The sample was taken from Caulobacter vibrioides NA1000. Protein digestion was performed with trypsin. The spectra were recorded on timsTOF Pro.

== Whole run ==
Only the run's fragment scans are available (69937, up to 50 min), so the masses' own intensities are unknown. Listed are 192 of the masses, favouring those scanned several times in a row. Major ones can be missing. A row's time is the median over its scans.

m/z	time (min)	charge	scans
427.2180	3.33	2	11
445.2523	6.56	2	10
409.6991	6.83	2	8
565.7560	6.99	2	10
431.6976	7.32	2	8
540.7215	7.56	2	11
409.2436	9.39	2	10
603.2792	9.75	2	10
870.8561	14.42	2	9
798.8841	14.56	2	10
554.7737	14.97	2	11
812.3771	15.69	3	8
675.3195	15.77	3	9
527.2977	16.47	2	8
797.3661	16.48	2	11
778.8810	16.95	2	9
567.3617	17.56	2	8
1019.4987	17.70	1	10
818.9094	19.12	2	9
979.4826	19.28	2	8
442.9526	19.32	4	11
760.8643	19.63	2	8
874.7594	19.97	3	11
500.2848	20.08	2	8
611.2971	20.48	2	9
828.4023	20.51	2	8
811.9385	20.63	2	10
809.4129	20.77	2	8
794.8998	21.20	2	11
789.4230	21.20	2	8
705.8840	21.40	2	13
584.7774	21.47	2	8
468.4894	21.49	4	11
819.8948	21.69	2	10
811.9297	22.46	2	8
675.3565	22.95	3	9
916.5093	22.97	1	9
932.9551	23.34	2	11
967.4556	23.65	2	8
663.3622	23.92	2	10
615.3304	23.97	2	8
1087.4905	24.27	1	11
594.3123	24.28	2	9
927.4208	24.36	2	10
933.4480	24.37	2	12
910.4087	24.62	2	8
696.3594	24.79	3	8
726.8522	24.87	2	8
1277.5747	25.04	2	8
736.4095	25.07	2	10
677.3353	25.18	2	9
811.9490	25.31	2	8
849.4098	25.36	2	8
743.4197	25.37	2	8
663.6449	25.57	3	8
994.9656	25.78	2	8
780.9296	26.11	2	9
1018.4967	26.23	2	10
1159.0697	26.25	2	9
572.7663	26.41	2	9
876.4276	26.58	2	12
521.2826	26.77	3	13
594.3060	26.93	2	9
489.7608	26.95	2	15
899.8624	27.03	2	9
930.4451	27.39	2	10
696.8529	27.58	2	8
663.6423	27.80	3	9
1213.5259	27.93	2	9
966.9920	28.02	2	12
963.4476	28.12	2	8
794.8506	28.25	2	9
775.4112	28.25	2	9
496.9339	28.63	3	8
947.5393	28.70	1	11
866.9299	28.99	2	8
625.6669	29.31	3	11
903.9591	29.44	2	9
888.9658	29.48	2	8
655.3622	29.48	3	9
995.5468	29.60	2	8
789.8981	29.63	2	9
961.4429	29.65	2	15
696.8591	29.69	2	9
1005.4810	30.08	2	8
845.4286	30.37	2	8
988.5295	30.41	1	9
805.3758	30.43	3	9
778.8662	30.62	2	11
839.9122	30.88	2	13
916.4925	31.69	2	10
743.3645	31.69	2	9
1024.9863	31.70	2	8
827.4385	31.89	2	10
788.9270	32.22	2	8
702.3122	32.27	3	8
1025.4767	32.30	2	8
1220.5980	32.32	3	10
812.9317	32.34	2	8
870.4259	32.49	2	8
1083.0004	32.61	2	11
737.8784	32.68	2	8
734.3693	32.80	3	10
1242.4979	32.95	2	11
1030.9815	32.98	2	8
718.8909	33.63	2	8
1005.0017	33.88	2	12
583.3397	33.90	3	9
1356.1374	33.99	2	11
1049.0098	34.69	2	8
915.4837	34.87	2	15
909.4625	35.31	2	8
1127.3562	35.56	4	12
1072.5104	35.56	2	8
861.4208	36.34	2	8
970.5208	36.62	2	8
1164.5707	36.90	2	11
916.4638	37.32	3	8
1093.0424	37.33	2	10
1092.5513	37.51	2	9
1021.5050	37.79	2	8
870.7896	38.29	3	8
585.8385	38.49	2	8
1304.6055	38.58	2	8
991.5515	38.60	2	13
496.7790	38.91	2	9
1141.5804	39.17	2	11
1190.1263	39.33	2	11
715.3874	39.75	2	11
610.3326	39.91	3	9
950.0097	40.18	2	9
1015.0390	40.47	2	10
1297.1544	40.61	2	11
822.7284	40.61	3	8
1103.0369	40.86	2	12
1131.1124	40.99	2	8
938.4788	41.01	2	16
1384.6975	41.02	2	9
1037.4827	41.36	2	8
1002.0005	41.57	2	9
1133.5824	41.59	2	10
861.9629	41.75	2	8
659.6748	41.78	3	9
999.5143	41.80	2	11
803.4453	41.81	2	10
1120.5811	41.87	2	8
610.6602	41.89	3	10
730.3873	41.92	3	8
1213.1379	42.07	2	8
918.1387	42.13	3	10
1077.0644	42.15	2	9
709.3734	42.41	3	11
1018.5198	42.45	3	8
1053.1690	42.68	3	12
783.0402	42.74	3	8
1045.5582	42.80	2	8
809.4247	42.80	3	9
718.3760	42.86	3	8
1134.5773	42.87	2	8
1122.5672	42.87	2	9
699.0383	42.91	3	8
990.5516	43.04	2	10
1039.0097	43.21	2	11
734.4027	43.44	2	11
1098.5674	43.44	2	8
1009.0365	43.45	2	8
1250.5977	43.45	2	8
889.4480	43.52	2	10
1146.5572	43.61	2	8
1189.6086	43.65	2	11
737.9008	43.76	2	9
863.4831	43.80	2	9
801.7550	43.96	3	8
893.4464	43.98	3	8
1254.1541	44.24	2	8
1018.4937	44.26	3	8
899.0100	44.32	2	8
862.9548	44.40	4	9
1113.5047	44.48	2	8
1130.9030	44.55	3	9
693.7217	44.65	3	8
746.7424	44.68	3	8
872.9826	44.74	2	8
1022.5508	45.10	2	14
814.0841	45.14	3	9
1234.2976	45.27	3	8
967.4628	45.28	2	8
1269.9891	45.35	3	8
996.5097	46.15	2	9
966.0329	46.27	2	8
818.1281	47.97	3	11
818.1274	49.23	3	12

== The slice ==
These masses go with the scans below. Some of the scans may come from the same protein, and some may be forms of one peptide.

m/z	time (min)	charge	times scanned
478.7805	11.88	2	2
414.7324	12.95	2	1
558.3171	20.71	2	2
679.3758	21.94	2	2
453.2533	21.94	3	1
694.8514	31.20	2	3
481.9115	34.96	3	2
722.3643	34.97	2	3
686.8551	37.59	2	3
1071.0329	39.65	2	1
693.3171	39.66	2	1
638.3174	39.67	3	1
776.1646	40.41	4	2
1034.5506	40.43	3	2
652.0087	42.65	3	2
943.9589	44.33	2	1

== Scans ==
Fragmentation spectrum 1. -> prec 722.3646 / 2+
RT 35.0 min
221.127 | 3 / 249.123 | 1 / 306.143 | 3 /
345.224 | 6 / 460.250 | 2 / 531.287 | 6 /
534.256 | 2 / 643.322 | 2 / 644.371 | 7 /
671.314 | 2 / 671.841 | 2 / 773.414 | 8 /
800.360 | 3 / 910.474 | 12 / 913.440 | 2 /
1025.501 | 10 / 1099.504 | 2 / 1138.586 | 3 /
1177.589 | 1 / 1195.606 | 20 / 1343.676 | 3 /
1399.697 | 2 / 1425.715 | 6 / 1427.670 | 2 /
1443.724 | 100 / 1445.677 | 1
Fragment annotation:
- 221.13: a2
- 249.12: b2
- 306.14: b3
- 345.22: y3
- 460.25: y4
- 531.29: y5
- 534.26: b5
- 643.32: a6
- 644.37: y6
- 671.31: b6
- 671.84: y12++
- 773.41: y7
- 800.36: b7
- 910.47: y8
- 913.44: b8
- 1025.50: y9
- 1099.50: b10
- 1138.59: y10
- 1177.59: y11-H2O
- 1195.61: y11
- 1443.72: precursor
Assignment: TFGLDHEIADAVR
Confidence: almost certain, 99%
From: Glycine--tRNA ligase beta subunit (glyS, A0A0H3C804)

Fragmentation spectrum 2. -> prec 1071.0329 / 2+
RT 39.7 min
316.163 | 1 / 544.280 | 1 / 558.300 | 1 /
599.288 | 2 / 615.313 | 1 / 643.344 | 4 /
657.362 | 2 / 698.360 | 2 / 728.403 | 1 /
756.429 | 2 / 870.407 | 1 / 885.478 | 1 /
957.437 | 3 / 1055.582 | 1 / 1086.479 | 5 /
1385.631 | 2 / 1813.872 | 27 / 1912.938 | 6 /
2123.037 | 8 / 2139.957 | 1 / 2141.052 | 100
Fragment annotation:
- 316.16: int PFA
- 599.29: y5
- 615.31: int PFAIEG
- 643.34: b6
- 698.36: y6
- 756.43: b7
- 870.41: y8
- 885.48: b8
- 957.44: y9
- 1055.58: b10
- 1086.48: y10
- 1385.63: y13
- 1813.87: y17
- 1912.94: y18
- 2141.05: precursor
Assignment: EVVPFAIEGIESGDVTEGHR
Confidence: almost certain, 99%
From: Glycine--tRNA ligase beta subunit (glyS, A0A0H3C804)

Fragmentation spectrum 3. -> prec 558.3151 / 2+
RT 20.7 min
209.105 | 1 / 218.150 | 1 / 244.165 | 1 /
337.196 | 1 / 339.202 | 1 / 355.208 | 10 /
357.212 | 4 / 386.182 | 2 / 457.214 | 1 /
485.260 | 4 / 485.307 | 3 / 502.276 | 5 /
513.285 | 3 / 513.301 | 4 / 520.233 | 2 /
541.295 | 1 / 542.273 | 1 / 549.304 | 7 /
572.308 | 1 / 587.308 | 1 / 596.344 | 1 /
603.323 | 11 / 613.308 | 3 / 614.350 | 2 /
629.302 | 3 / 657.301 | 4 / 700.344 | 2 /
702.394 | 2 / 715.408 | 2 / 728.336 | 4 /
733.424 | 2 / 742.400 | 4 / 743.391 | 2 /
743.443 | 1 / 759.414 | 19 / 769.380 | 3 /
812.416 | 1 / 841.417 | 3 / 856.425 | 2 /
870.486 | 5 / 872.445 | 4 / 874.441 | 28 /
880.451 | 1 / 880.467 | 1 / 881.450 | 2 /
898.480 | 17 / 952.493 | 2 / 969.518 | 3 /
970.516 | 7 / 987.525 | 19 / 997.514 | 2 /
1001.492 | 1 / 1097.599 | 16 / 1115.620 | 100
Fragment annotation:
- 209.11: int HA
- 218.15: y2
- 337.20: y3-H2O
- 339.20: b3-H2O
- 355.21: y3
- 357.21: b3
- 386.18: int TFH
- 485.26: b9++
- 485.31: a5
- 502.28: y4
- 513.30: b5
- 549.30: precursor-H2O++
- 596.34: b6-H2O
- 603.32: y5
- 614.35: b6
- 702.39: y6
- 759.41: y7
- 856.43: y8-H2O
- 870.49: a8
- 874.44: y8
- 880.47: b8-H2O
- 881.45: b8-NH3
- 898.48: b8
- 952.49: b9-NH3
- 969.52: b9
- 987.53: y9
- 1115.62: precursor
Assignment: KLDGVTFHAK
Confidence: almost certain, 99%
From: Glycine--tRNA ligase beta subunit (glyS, A0A0H3C804)

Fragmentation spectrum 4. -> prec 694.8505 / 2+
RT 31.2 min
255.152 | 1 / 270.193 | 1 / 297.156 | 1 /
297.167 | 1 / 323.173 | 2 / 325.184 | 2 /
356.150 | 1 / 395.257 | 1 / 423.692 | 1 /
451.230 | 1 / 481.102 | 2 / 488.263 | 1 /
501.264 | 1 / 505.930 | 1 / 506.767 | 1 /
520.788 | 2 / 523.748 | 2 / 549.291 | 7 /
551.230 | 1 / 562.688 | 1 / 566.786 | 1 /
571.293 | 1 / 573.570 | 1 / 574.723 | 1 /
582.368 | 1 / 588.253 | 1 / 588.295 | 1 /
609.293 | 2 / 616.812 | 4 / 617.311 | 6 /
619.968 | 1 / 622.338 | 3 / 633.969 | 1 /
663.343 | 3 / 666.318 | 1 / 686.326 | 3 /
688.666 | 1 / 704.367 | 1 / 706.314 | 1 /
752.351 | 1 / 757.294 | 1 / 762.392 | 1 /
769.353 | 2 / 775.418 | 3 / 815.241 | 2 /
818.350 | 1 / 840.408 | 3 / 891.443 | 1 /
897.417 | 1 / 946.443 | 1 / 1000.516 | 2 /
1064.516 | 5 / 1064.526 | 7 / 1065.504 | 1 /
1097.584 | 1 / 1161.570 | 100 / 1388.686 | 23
Fragment annotation:
- 270.19: y2-H2O
- 297.16: int PQA
- 323.17: int PPQ
- 325.18: b4
- 523.75: y9-H2O++
- 616.81: y11++
- 617.31: y11++ M+1
- 704.37: y6-CH4SO
- 897.42: b9
- 1000.52: y9-CH4SO
- 1064.52: y9
- 1161.57: y10
Assignment: VGAPPQAM[+15.9949]EGFLR
Confidence: highly likely, 90%
From: Glycine--tRNA ligase beta subunit (glyS, A0A0H3C804)

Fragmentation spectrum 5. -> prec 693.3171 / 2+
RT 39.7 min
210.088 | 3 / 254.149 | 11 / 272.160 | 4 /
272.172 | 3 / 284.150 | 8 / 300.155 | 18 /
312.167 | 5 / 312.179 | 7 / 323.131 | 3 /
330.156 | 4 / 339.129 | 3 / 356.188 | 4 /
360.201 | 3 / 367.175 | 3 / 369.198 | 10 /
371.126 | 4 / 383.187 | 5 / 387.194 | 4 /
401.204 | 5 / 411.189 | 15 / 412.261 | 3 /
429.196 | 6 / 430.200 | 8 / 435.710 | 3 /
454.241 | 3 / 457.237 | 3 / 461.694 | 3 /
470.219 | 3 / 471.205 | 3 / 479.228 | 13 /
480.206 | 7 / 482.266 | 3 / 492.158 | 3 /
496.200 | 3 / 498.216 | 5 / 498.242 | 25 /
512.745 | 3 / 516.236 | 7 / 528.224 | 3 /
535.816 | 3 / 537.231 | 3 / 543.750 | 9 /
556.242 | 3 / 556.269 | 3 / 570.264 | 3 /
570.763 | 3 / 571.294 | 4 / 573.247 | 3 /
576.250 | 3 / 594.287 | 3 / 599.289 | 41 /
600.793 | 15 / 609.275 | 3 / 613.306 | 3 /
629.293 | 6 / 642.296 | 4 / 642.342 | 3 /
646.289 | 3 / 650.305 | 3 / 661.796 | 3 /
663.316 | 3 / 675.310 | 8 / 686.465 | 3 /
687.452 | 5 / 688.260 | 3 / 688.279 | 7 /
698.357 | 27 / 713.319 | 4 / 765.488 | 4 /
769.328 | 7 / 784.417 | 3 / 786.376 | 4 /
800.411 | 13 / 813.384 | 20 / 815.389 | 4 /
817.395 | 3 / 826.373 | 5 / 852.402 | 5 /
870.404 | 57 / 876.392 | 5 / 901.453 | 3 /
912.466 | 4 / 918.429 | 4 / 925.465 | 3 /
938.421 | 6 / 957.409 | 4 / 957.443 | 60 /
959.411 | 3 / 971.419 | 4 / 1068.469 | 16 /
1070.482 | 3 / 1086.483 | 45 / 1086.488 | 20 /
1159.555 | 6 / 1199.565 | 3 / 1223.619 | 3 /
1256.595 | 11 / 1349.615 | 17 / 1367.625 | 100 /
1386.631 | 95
Against scan 2, this peptide measures about 755.43 Da lighter. Recurring here: that scan's y5, y6, y8, y9 and y10. Moved by the same mass: that scan's b10 to 300.16 (b3 here).
Fragment annotation:
- 272.16: a3
- 300.16: b3
- 312.18: y2
- 369.20: y3
- 401.20: a4
- 411.19: b4-H2O
- 429.20: b4
- 435.71: y8++
- 470.22: y9-H2O++
- 479.23: y9++
- 498.22: b5-H2O
- 498.24: y4
- 516.24: b5
- 543.75: y10++
- 573.25: b6
- 599.29: y5
- 688.28: b7
- 698.36: y6
- 769.33: b8-H2O
- 813.38: y7
- 852.40: y8-H2O
- 870.40: y8
- 957.44: y9
- 1068.47: y10-H2O
- 1086.48: y10
- 1199.57: y11
- 1256.60: y12
Assignment: EGIESGDVTEGHR
Confidence: almost certain, 99%
From: Glycine--tRNA ligase beta subunit (glyS, A0A0H3C804)

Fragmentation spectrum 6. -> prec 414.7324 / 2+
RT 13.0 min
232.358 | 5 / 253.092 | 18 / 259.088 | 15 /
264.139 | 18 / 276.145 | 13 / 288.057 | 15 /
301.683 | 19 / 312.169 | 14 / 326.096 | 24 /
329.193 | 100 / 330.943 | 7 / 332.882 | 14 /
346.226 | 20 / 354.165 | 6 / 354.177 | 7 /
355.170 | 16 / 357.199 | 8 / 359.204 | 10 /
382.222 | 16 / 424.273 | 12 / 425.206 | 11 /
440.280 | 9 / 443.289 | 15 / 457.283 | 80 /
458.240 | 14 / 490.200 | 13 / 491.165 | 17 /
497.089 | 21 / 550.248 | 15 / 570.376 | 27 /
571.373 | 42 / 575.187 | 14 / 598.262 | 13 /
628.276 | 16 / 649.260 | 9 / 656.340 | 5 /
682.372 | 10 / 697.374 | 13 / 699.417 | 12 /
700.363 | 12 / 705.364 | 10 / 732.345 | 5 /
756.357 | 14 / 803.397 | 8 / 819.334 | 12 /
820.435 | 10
Fragment annotation:
- 259.09: b2
- 312.17: y3-NH3
- 329.19: y3
- 354.17: b3-H2O
- 457.28: y4
- 570.38: y5
- 699.42: y6
Assignment: EELKGPR
Confidence: almost certain, 98%
From: Glycine--tRNA ligase beta subunit (glyS, A0A0H3C804)

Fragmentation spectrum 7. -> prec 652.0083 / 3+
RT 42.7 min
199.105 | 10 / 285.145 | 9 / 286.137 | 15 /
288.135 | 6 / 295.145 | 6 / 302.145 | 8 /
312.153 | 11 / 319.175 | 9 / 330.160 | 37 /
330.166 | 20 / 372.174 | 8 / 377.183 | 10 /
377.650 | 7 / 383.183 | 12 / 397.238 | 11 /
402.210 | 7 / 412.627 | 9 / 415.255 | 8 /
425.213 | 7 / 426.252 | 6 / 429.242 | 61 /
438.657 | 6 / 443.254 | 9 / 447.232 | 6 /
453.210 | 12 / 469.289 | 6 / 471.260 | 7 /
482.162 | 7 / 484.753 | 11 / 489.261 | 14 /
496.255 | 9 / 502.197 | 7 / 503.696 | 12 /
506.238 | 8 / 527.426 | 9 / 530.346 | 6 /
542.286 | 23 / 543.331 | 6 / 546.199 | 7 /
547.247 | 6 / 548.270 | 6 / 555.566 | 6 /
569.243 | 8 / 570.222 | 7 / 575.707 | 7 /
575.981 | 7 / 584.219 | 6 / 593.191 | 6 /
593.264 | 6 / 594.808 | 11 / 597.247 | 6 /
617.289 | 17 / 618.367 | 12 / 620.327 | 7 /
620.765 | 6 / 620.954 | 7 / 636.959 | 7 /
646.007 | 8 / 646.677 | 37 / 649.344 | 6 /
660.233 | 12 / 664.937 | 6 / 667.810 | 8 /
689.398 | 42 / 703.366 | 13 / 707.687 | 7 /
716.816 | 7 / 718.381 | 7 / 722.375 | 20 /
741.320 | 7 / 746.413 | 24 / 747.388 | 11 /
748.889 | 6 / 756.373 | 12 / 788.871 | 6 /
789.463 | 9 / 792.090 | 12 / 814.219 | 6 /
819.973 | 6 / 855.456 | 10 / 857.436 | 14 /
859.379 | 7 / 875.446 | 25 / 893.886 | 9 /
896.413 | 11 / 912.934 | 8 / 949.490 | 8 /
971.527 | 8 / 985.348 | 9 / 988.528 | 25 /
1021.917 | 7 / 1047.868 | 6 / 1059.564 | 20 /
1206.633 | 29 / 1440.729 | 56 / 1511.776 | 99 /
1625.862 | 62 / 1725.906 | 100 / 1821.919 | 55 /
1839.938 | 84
Fragment annotation:
- 312.15: b3-H2O
- 330.17: b3
- 372.17: int IEE
- 415.26: a4
- 443.25: b4
- 453.21: int ASFF
- 471.26: y5-H2O
- 489.26: y5
- 542.29: y15+++
- 594.81: y11-H2O++
- 646.01: precursor-H2O+++
- 746.41: y7
- 747.39: y14-H2O++
- 857.44: y8-H2O
- 875.45: y8
- 988.53: y9
- 1059.56: y10
- 1206.63: y11
- 1440.73: y13
- 1511.78: y14
- 1725.91: y16
Assignment: LDTLASFFAIEEKPTGSK
Confidence: almost certain, 99%
From: Glycine--tRNA ligase beta subunit (glyS, A0A0H3C804)

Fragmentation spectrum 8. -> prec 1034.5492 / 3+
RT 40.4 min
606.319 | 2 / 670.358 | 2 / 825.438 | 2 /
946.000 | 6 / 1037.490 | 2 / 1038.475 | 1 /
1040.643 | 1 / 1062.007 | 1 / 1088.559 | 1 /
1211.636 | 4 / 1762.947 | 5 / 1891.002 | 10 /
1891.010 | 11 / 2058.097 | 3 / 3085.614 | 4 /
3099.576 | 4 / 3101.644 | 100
Fragment annotation:
- 606.32: y14++
- 670.36: y15++
- 825.44: b16++
- 946.00: b18++
- 1211.64: y14
- 1762.95: b17
- 1891.01: b18
- 3101.64: precursor
Assignment: KAGEEGLAPHFITIANIQPADGGAVIAAGNAK
Confidence: about even, 60%
Next best: something unlisted - about even, 40%
From: Glycine--tRNA ligase beta subunit (glyS, A0A0H3C804), if the peptide is right

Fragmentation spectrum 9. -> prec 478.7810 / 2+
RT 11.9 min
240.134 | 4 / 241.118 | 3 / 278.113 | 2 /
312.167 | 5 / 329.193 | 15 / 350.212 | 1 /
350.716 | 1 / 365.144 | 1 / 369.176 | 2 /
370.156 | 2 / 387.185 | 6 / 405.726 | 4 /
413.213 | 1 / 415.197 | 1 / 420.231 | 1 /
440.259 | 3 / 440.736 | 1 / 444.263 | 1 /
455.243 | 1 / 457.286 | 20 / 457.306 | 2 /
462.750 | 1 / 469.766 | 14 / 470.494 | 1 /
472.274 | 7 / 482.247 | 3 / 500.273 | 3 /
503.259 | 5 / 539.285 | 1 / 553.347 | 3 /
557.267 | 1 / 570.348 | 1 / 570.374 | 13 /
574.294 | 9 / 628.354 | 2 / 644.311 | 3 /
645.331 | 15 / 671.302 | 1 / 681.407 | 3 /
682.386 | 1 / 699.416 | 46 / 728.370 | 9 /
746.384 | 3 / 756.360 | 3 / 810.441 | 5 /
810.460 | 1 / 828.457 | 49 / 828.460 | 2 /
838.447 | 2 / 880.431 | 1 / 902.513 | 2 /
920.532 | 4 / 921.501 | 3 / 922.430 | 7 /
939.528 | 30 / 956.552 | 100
Relative to scan 6, the neutral mass is about 128.10 Da heavier. Recurring here: that scan's y3, y4, y5 and y6. Shifted by that mass: that scan's b2 to 387.19 (b3 here).
Fragment annotation:
- 240.13: b2-H2O
- 241.12: b2-NH3
- 312.17: y3-NH3
- 329.19: y3
- 350.21: y6++
- 369.18: b3-H2O
- 370.16: b3-NH3
- 387.19: b3
- 405.73: y7-H2O++
- 440.26: y4-NH3
- 457.29: y4
- 469.77: precursor-H2O++
- 472.27: a4
- 500.27: b4
- 553.35: y5-NH3
- 570.37: y5
- 628.35: b5
- 681.41: y6-H2O
- 682.39: y6-NH3
- 699.42: y6
- 810.44: y7-H2O
- 828.46: y7
- 956.55: precursor
Assignment: KEELKGPR
Confidence: almost certain, 99%
From: Glycine--tRNA ligase beta subunit (glyS, A0A0H3C804)

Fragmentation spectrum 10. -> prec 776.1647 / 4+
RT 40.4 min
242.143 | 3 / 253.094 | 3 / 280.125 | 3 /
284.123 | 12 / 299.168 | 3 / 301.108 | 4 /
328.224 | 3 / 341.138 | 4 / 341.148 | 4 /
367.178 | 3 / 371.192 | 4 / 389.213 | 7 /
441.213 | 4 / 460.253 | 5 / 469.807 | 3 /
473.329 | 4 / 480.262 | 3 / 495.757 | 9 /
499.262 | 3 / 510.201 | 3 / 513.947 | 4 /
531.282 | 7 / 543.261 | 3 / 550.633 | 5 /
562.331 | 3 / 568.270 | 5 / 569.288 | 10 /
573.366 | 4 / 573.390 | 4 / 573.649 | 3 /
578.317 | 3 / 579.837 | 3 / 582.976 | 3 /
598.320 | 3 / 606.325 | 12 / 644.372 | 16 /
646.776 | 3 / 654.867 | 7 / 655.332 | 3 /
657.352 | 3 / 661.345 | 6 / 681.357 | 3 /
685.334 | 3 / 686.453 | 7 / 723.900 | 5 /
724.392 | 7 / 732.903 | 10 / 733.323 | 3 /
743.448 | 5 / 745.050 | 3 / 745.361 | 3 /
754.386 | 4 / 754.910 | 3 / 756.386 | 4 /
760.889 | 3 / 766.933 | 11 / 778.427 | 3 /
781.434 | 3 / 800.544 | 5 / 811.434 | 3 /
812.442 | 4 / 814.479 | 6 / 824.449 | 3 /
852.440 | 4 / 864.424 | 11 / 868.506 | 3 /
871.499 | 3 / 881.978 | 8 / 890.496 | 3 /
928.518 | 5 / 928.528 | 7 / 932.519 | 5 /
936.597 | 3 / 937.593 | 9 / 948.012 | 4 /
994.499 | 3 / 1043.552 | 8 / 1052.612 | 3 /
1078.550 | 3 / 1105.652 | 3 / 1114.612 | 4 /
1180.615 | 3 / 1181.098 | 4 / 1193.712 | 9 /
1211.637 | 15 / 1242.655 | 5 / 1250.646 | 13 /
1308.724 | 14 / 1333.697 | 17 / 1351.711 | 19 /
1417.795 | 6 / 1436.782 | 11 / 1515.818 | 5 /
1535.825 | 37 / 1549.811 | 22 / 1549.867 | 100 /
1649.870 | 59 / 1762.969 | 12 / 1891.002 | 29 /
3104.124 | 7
Fragment annotation:
- 284.12: int PAD
- 328.22: int ITI
- 341.15: int PADG
- 371.19: int EGLA
- 389.21: y4
- 460.25: y5
- 495.76: b10++
- 531.28: y6
- 550.63: b16+++
- 569.29: b11++
- 606.33: y14++
- 644.37: y7
- 661.35: y15-H2O++
- 723.90: b14-H2O++
- 724.39: b14-NH3++
- 732.90: b14++
- 743.45: y8
- 756.39: b8
- 814.48: y9
- 871.50: y10
- 881.98: b17++
- 928.52: y11
- 1043.55: y12
- 1078.55: b21-H2O++
- 1211.64: y14
- 1250.65: b12
- 1333.70: b13-H2O
- 1351.71: b13
- 1535.83: b15
- 1549.81: y17-NH3
- 1649.87: b16
- 1762.97: b17
- 1891.00: b18
Assignment: KAGEEGLAPHFITIANIQPADGGAVIAAGNAK
Confidence: almost certain, 99%
From: Glycine--tRNA ligase beta subunit (glyS, A0A0H3C804)
Another precursor seems to contribute: LQDAADHLLTIIAR [z=2] - y6 686.45, b8 864.42, y8 936.60, y12 1308.72, y13 1436.78

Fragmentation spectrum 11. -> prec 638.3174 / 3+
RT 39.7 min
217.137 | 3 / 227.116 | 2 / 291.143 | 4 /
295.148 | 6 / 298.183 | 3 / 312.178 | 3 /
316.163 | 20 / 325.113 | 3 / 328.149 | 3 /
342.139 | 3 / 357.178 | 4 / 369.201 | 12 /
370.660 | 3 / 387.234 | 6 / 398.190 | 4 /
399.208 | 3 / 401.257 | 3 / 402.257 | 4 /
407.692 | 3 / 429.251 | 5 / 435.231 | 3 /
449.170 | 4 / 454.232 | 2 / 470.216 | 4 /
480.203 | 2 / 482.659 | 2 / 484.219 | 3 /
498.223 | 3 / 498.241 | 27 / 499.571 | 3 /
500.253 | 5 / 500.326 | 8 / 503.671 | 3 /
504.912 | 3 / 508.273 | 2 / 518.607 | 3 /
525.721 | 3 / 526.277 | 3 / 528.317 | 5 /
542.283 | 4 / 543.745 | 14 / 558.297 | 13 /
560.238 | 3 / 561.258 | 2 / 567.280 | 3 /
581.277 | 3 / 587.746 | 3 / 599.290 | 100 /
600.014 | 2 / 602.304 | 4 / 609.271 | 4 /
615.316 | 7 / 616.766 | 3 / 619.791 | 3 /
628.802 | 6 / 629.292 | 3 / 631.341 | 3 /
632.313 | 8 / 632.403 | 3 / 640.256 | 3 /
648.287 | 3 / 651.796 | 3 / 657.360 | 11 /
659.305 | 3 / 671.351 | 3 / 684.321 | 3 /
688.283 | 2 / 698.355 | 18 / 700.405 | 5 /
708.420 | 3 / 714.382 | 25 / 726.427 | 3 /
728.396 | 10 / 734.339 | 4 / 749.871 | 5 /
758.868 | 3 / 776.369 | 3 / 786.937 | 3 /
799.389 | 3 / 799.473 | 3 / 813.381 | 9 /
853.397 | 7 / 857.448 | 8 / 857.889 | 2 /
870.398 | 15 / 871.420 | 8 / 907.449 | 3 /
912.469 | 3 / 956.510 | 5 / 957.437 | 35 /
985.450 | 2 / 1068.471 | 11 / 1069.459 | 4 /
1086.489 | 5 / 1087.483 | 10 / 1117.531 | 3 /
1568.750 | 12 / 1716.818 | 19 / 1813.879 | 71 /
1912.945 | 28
Against scan 2, the neutral mass is about 228.12 Da lighter. Shared peaks include scan 2's y5, y6, y8, y9, y10 and y17. Moved by the same mass: that scan's b7 to 528.32 (b5 here), b8 to 657.36 (b6 here).
Fragment annotation:
- 291.14: y5-H2O++
- 295.15: y2-NH3
- 312.18: y2
- 316.16: int PFA
- 369.20: y3
- 398.19: y7-H2O++
- 429.25: int PFAI
- 470.22: y9-H2O++
- 498.24: y4
- 500.33: a5
- 528.32: b5
- 543.75: y10++
- 581.28: y5-H2O
- 599.29: y5
- 615.32: int PFAIEG
- 619.79: y12-H2O++
- 628.80: y12++
- 632.31: precursor-H2O+++
- 657.36: b6
- 684.32: y13-H2O++
- 698.36: y6
- 714.38: b7
- 776.37: y15-H2O++
- 813.38: y7
- 870.40: y8
- 907.45: y17++
- 956.51: b9
- 957.44: y9
- 1068.47: y10-H2O
- 1069.46: y10-NH3
- 1086.49: y10
- 1716.82: y16
- 1813.88: y17
- 1912.95: precursor
Assignment: VPFAIEGIESGDVTEGHR
Confidence: almost certain, 99%
From: Glycine--tRNA ligase beta subunit (glyS, A0A0H3C804)

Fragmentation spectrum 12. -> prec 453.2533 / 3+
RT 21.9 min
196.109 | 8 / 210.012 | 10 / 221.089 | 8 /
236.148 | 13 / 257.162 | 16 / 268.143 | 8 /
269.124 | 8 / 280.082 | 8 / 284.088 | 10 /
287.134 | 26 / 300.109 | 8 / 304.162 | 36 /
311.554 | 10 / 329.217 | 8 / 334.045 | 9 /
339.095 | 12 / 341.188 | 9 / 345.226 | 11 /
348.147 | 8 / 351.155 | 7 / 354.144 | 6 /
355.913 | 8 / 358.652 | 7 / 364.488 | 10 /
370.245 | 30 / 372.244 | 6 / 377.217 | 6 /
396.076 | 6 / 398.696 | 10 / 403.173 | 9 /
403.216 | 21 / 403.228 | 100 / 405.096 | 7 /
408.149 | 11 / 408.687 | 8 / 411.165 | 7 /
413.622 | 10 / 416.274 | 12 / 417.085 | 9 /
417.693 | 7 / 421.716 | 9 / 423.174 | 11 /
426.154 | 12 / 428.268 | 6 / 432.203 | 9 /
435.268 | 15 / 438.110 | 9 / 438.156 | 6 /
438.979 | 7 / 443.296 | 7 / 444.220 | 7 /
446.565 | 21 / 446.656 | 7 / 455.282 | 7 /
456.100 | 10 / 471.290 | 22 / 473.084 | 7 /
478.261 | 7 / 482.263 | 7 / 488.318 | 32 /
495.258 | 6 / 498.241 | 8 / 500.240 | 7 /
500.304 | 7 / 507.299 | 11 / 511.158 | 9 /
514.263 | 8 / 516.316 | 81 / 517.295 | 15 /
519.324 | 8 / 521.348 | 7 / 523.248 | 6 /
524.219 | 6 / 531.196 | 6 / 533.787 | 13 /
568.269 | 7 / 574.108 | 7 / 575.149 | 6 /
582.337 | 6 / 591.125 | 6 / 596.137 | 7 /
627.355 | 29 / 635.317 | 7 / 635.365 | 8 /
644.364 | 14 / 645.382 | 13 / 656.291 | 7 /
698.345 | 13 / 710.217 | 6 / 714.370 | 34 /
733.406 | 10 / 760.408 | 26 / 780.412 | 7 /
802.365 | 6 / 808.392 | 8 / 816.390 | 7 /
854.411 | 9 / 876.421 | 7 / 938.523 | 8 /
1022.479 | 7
Fragment annotation:
- 236.15: b5++
- 257.16: b3
- 287.13: y2-NH3
- 304.16: y2
- 370.25: b4
- 403.23: y3
- 421.72: b8++
- 443.30: a5
- 471.29: b5
- 478.26: b9++
- 516.32: y4
- 627.36: y5-NH3
- 644.36: y5
- 714.37: b7
Assignment: KAGLTQDQLVER
Confidence: almost certain, 99%
From: Glycine--tRNA ligase beta subunit (glyS, A0A0H3C804)

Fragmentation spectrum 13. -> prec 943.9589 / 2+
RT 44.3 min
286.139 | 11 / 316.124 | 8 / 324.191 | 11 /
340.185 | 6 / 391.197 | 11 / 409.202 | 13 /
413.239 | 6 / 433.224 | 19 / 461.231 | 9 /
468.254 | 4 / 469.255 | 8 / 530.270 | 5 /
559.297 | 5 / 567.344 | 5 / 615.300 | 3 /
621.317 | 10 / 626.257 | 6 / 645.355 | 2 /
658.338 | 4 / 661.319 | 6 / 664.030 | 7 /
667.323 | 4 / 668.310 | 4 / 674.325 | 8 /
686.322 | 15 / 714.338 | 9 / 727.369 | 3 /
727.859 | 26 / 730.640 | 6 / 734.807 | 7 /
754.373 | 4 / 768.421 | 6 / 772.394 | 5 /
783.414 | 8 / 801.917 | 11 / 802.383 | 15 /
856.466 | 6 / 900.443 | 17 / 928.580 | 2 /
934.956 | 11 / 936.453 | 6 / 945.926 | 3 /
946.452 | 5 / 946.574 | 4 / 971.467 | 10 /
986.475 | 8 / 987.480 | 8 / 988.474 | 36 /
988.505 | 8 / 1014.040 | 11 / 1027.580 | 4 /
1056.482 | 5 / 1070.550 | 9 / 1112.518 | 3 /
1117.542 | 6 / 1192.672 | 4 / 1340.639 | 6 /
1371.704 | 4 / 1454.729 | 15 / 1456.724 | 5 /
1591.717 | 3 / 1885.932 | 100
Fragment annotation:
- 286.14: b3
- 340.19: int PEL
- 530.27: b5
- 686.32: y6
- 727.86: y13++
- 754.37: b7-H2O
- 772.39: b7
- 900.44: b8
- 934.96: precursor-H2O++
- 987.48: y9
- 1070.55: b10
- 1340.64: y12-NH3
- 1454.73: y13
Assignment: VGEFPELQGIMGGYYAR
Confidence: highly likely, 85%
Next best: something unlisted - less likely, 15%
From: Glycine--tRNA ligase beta subunit (glyS, A0A0H3C804)

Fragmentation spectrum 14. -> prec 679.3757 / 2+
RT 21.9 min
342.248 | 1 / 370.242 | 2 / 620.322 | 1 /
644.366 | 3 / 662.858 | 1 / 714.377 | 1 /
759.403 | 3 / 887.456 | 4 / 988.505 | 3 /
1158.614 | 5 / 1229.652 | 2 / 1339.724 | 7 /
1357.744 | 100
The same neutral mass as scan 12, in a different charge state and at about the same time. The peaks in common include scan 12's b4, b7 and y5.
Fragment annotation:
- 342.25: a4
- 370.24: b4
- 644.37: y5
- 714.38: b7
- 759.40: y6
- 887.46: y7
- 988.51: y8
- 1158.61: y10
- 1229.65: y11
- 1357.74: precursor
Assignment: KAGLTQDQLVER
Confidence: almost certain, 99%
From: Glycine--tRNA ligase beta subunit (glyS, A0A0H3C804)

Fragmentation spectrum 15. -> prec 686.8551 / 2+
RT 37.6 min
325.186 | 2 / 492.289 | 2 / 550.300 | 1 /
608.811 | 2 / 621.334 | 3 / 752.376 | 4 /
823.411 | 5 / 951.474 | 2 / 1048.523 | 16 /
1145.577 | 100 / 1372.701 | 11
Against scan 4, this peptide measures about 15.99 Da lighter. Recurring here: scan 4's b4. Moved by the same mass, divided by the ion's charge: scan 4's y9 to 1048.52, y10 to 1145.58, y11++ to 608.81.
Fragment annotation:
- 325.19: b4
- 492.29: y4
- 550.30: b6
- 608.81: y11++
- 621.33: b7
- 752.38: b8
- 823.41: y7
- 951.47: y8
- 1048.52: y9
- 1145.58: y10
- 1372.70: precursor
Assignment: VGAPPQAMEGFLR
Confidence: almost certain, 99%
From: Glycine--tRNA ligase beta subunit (glyS, A0A0H3C804)

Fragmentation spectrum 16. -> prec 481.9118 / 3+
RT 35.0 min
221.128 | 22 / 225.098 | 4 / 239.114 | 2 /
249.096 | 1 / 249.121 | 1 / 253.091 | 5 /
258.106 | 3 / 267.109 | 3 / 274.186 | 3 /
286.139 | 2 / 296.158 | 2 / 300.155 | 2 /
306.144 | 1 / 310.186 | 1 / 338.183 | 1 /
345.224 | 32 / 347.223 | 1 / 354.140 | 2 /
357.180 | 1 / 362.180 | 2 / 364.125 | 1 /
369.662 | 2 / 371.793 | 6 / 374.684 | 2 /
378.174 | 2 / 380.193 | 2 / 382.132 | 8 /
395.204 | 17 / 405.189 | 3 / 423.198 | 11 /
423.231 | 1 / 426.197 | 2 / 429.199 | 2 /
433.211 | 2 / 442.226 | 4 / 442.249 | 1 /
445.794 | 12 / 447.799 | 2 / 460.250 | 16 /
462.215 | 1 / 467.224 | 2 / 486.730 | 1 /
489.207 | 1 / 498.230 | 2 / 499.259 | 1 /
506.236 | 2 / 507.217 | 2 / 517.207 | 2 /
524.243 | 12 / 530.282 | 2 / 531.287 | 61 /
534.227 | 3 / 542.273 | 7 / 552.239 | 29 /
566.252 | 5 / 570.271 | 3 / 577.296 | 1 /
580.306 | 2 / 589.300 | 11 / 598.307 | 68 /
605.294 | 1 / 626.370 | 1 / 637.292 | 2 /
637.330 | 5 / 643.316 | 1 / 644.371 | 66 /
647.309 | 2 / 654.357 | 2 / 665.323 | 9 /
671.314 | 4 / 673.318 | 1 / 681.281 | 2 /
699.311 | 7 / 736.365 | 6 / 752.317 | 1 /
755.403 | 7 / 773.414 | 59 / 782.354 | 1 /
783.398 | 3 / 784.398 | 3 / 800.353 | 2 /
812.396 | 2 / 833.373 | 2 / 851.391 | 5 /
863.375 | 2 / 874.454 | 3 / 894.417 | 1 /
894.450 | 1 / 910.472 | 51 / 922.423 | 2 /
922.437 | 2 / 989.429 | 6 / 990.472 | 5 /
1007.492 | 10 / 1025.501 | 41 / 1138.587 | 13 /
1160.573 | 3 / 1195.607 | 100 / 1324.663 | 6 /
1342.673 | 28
Same neutral mass as scan 1, at another charge and at about the same time. The peaks in common include that scan's y4, y5, y6, y7, y8, y9, y10 and y11.
Fragment annotation:
- 221.13: a2
- 225.10: int DH-CO
- 239.11: int HE-CO
- 249.10: int HE-H2O
- 249.12: b2
- 253.09: int DH
- 258.11: int ADA
- 267.11: int HE
- 274.19: y2
- 286.14: int GLD
- 300.16: int IAD
- 306.14: b3
- 345.22: y3
- 362.18: int HEI-H2O
- 364.13: int DHE-H2O
- 380.19: int HEI
- 382.13: int DHE
- 423.20: int GLDH
- 429.20: int EIAD
- 433.21: int FGLD
- 460.25: y4
- 531.29: y5
- 589.30: y11-H2O++
- 598.31: y11++
- 643.32: a6
- 644.37: y6
- 671.31: b6
- 755.40: y7-H2O
- 773.41: y7
- 800.35: b7
- 910.47: y8
- 1007.49: y9-H2O
- 1025.50: y9
- 1138.59: y10
- 1195.61: y11
- 1324.66: y12-H2O
- 1342.67: y12
Assignment: TFGLDHEIADAVR
Confidence: almost certain, 99%
From: Glycine--tRNA ligase beta subunit (glyS, A0A0H3C804)

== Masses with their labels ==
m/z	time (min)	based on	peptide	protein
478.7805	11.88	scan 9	KEELKGPR	glyS
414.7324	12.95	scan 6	EELKGPR	glyS
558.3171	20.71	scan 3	KLDGVTFHAK	glyS
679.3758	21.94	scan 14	KAGLTQDQLVER	glyS
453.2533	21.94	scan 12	KAGLTQDQLVER	glyS
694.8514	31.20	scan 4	VGAPPQAM[+15.9949]EGFLR	glyS
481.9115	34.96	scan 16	TFGLDHEIADAVR	glyS
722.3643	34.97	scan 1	TFGLDHEIADAVR	glyS
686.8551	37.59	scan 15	VGAPPQAMEGFLR	glyS
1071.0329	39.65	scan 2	EVVPFAIEGIESGDVTEGHR	glyS
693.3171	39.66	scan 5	EGIESGDVTEGHR	glyS
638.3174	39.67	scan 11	VPFAIEGIESGDVTEGHR	glyS
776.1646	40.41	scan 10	KAGEEGLAPHFITIANIQPADGGAVIAAGNAK	glyS
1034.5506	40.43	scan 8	KAGEEGLAPHFITIANIQPADGGAVIAAGNAK (uncertain)	glyS, if the peptide is right
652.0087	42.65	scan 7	LDTLASFFAIEEKPTGSK	glyS
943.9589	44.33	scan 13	VGEFPELQGIMGGYYAR	glyS

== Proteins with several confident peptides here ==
- Scans 1, 2, 3, 4, 5, 6, 7, 9, 10, 11, 12, 13, 14, 15 and 16: 12 peptides of Glycine--tRNA ligase beta subunit (glyS, A0A0H3C804). These scans cover residues 67-99, 158-177, 279-310, 337-346, 391-420 and 447-464 of its 692 residues. Scan 8 may belong here too.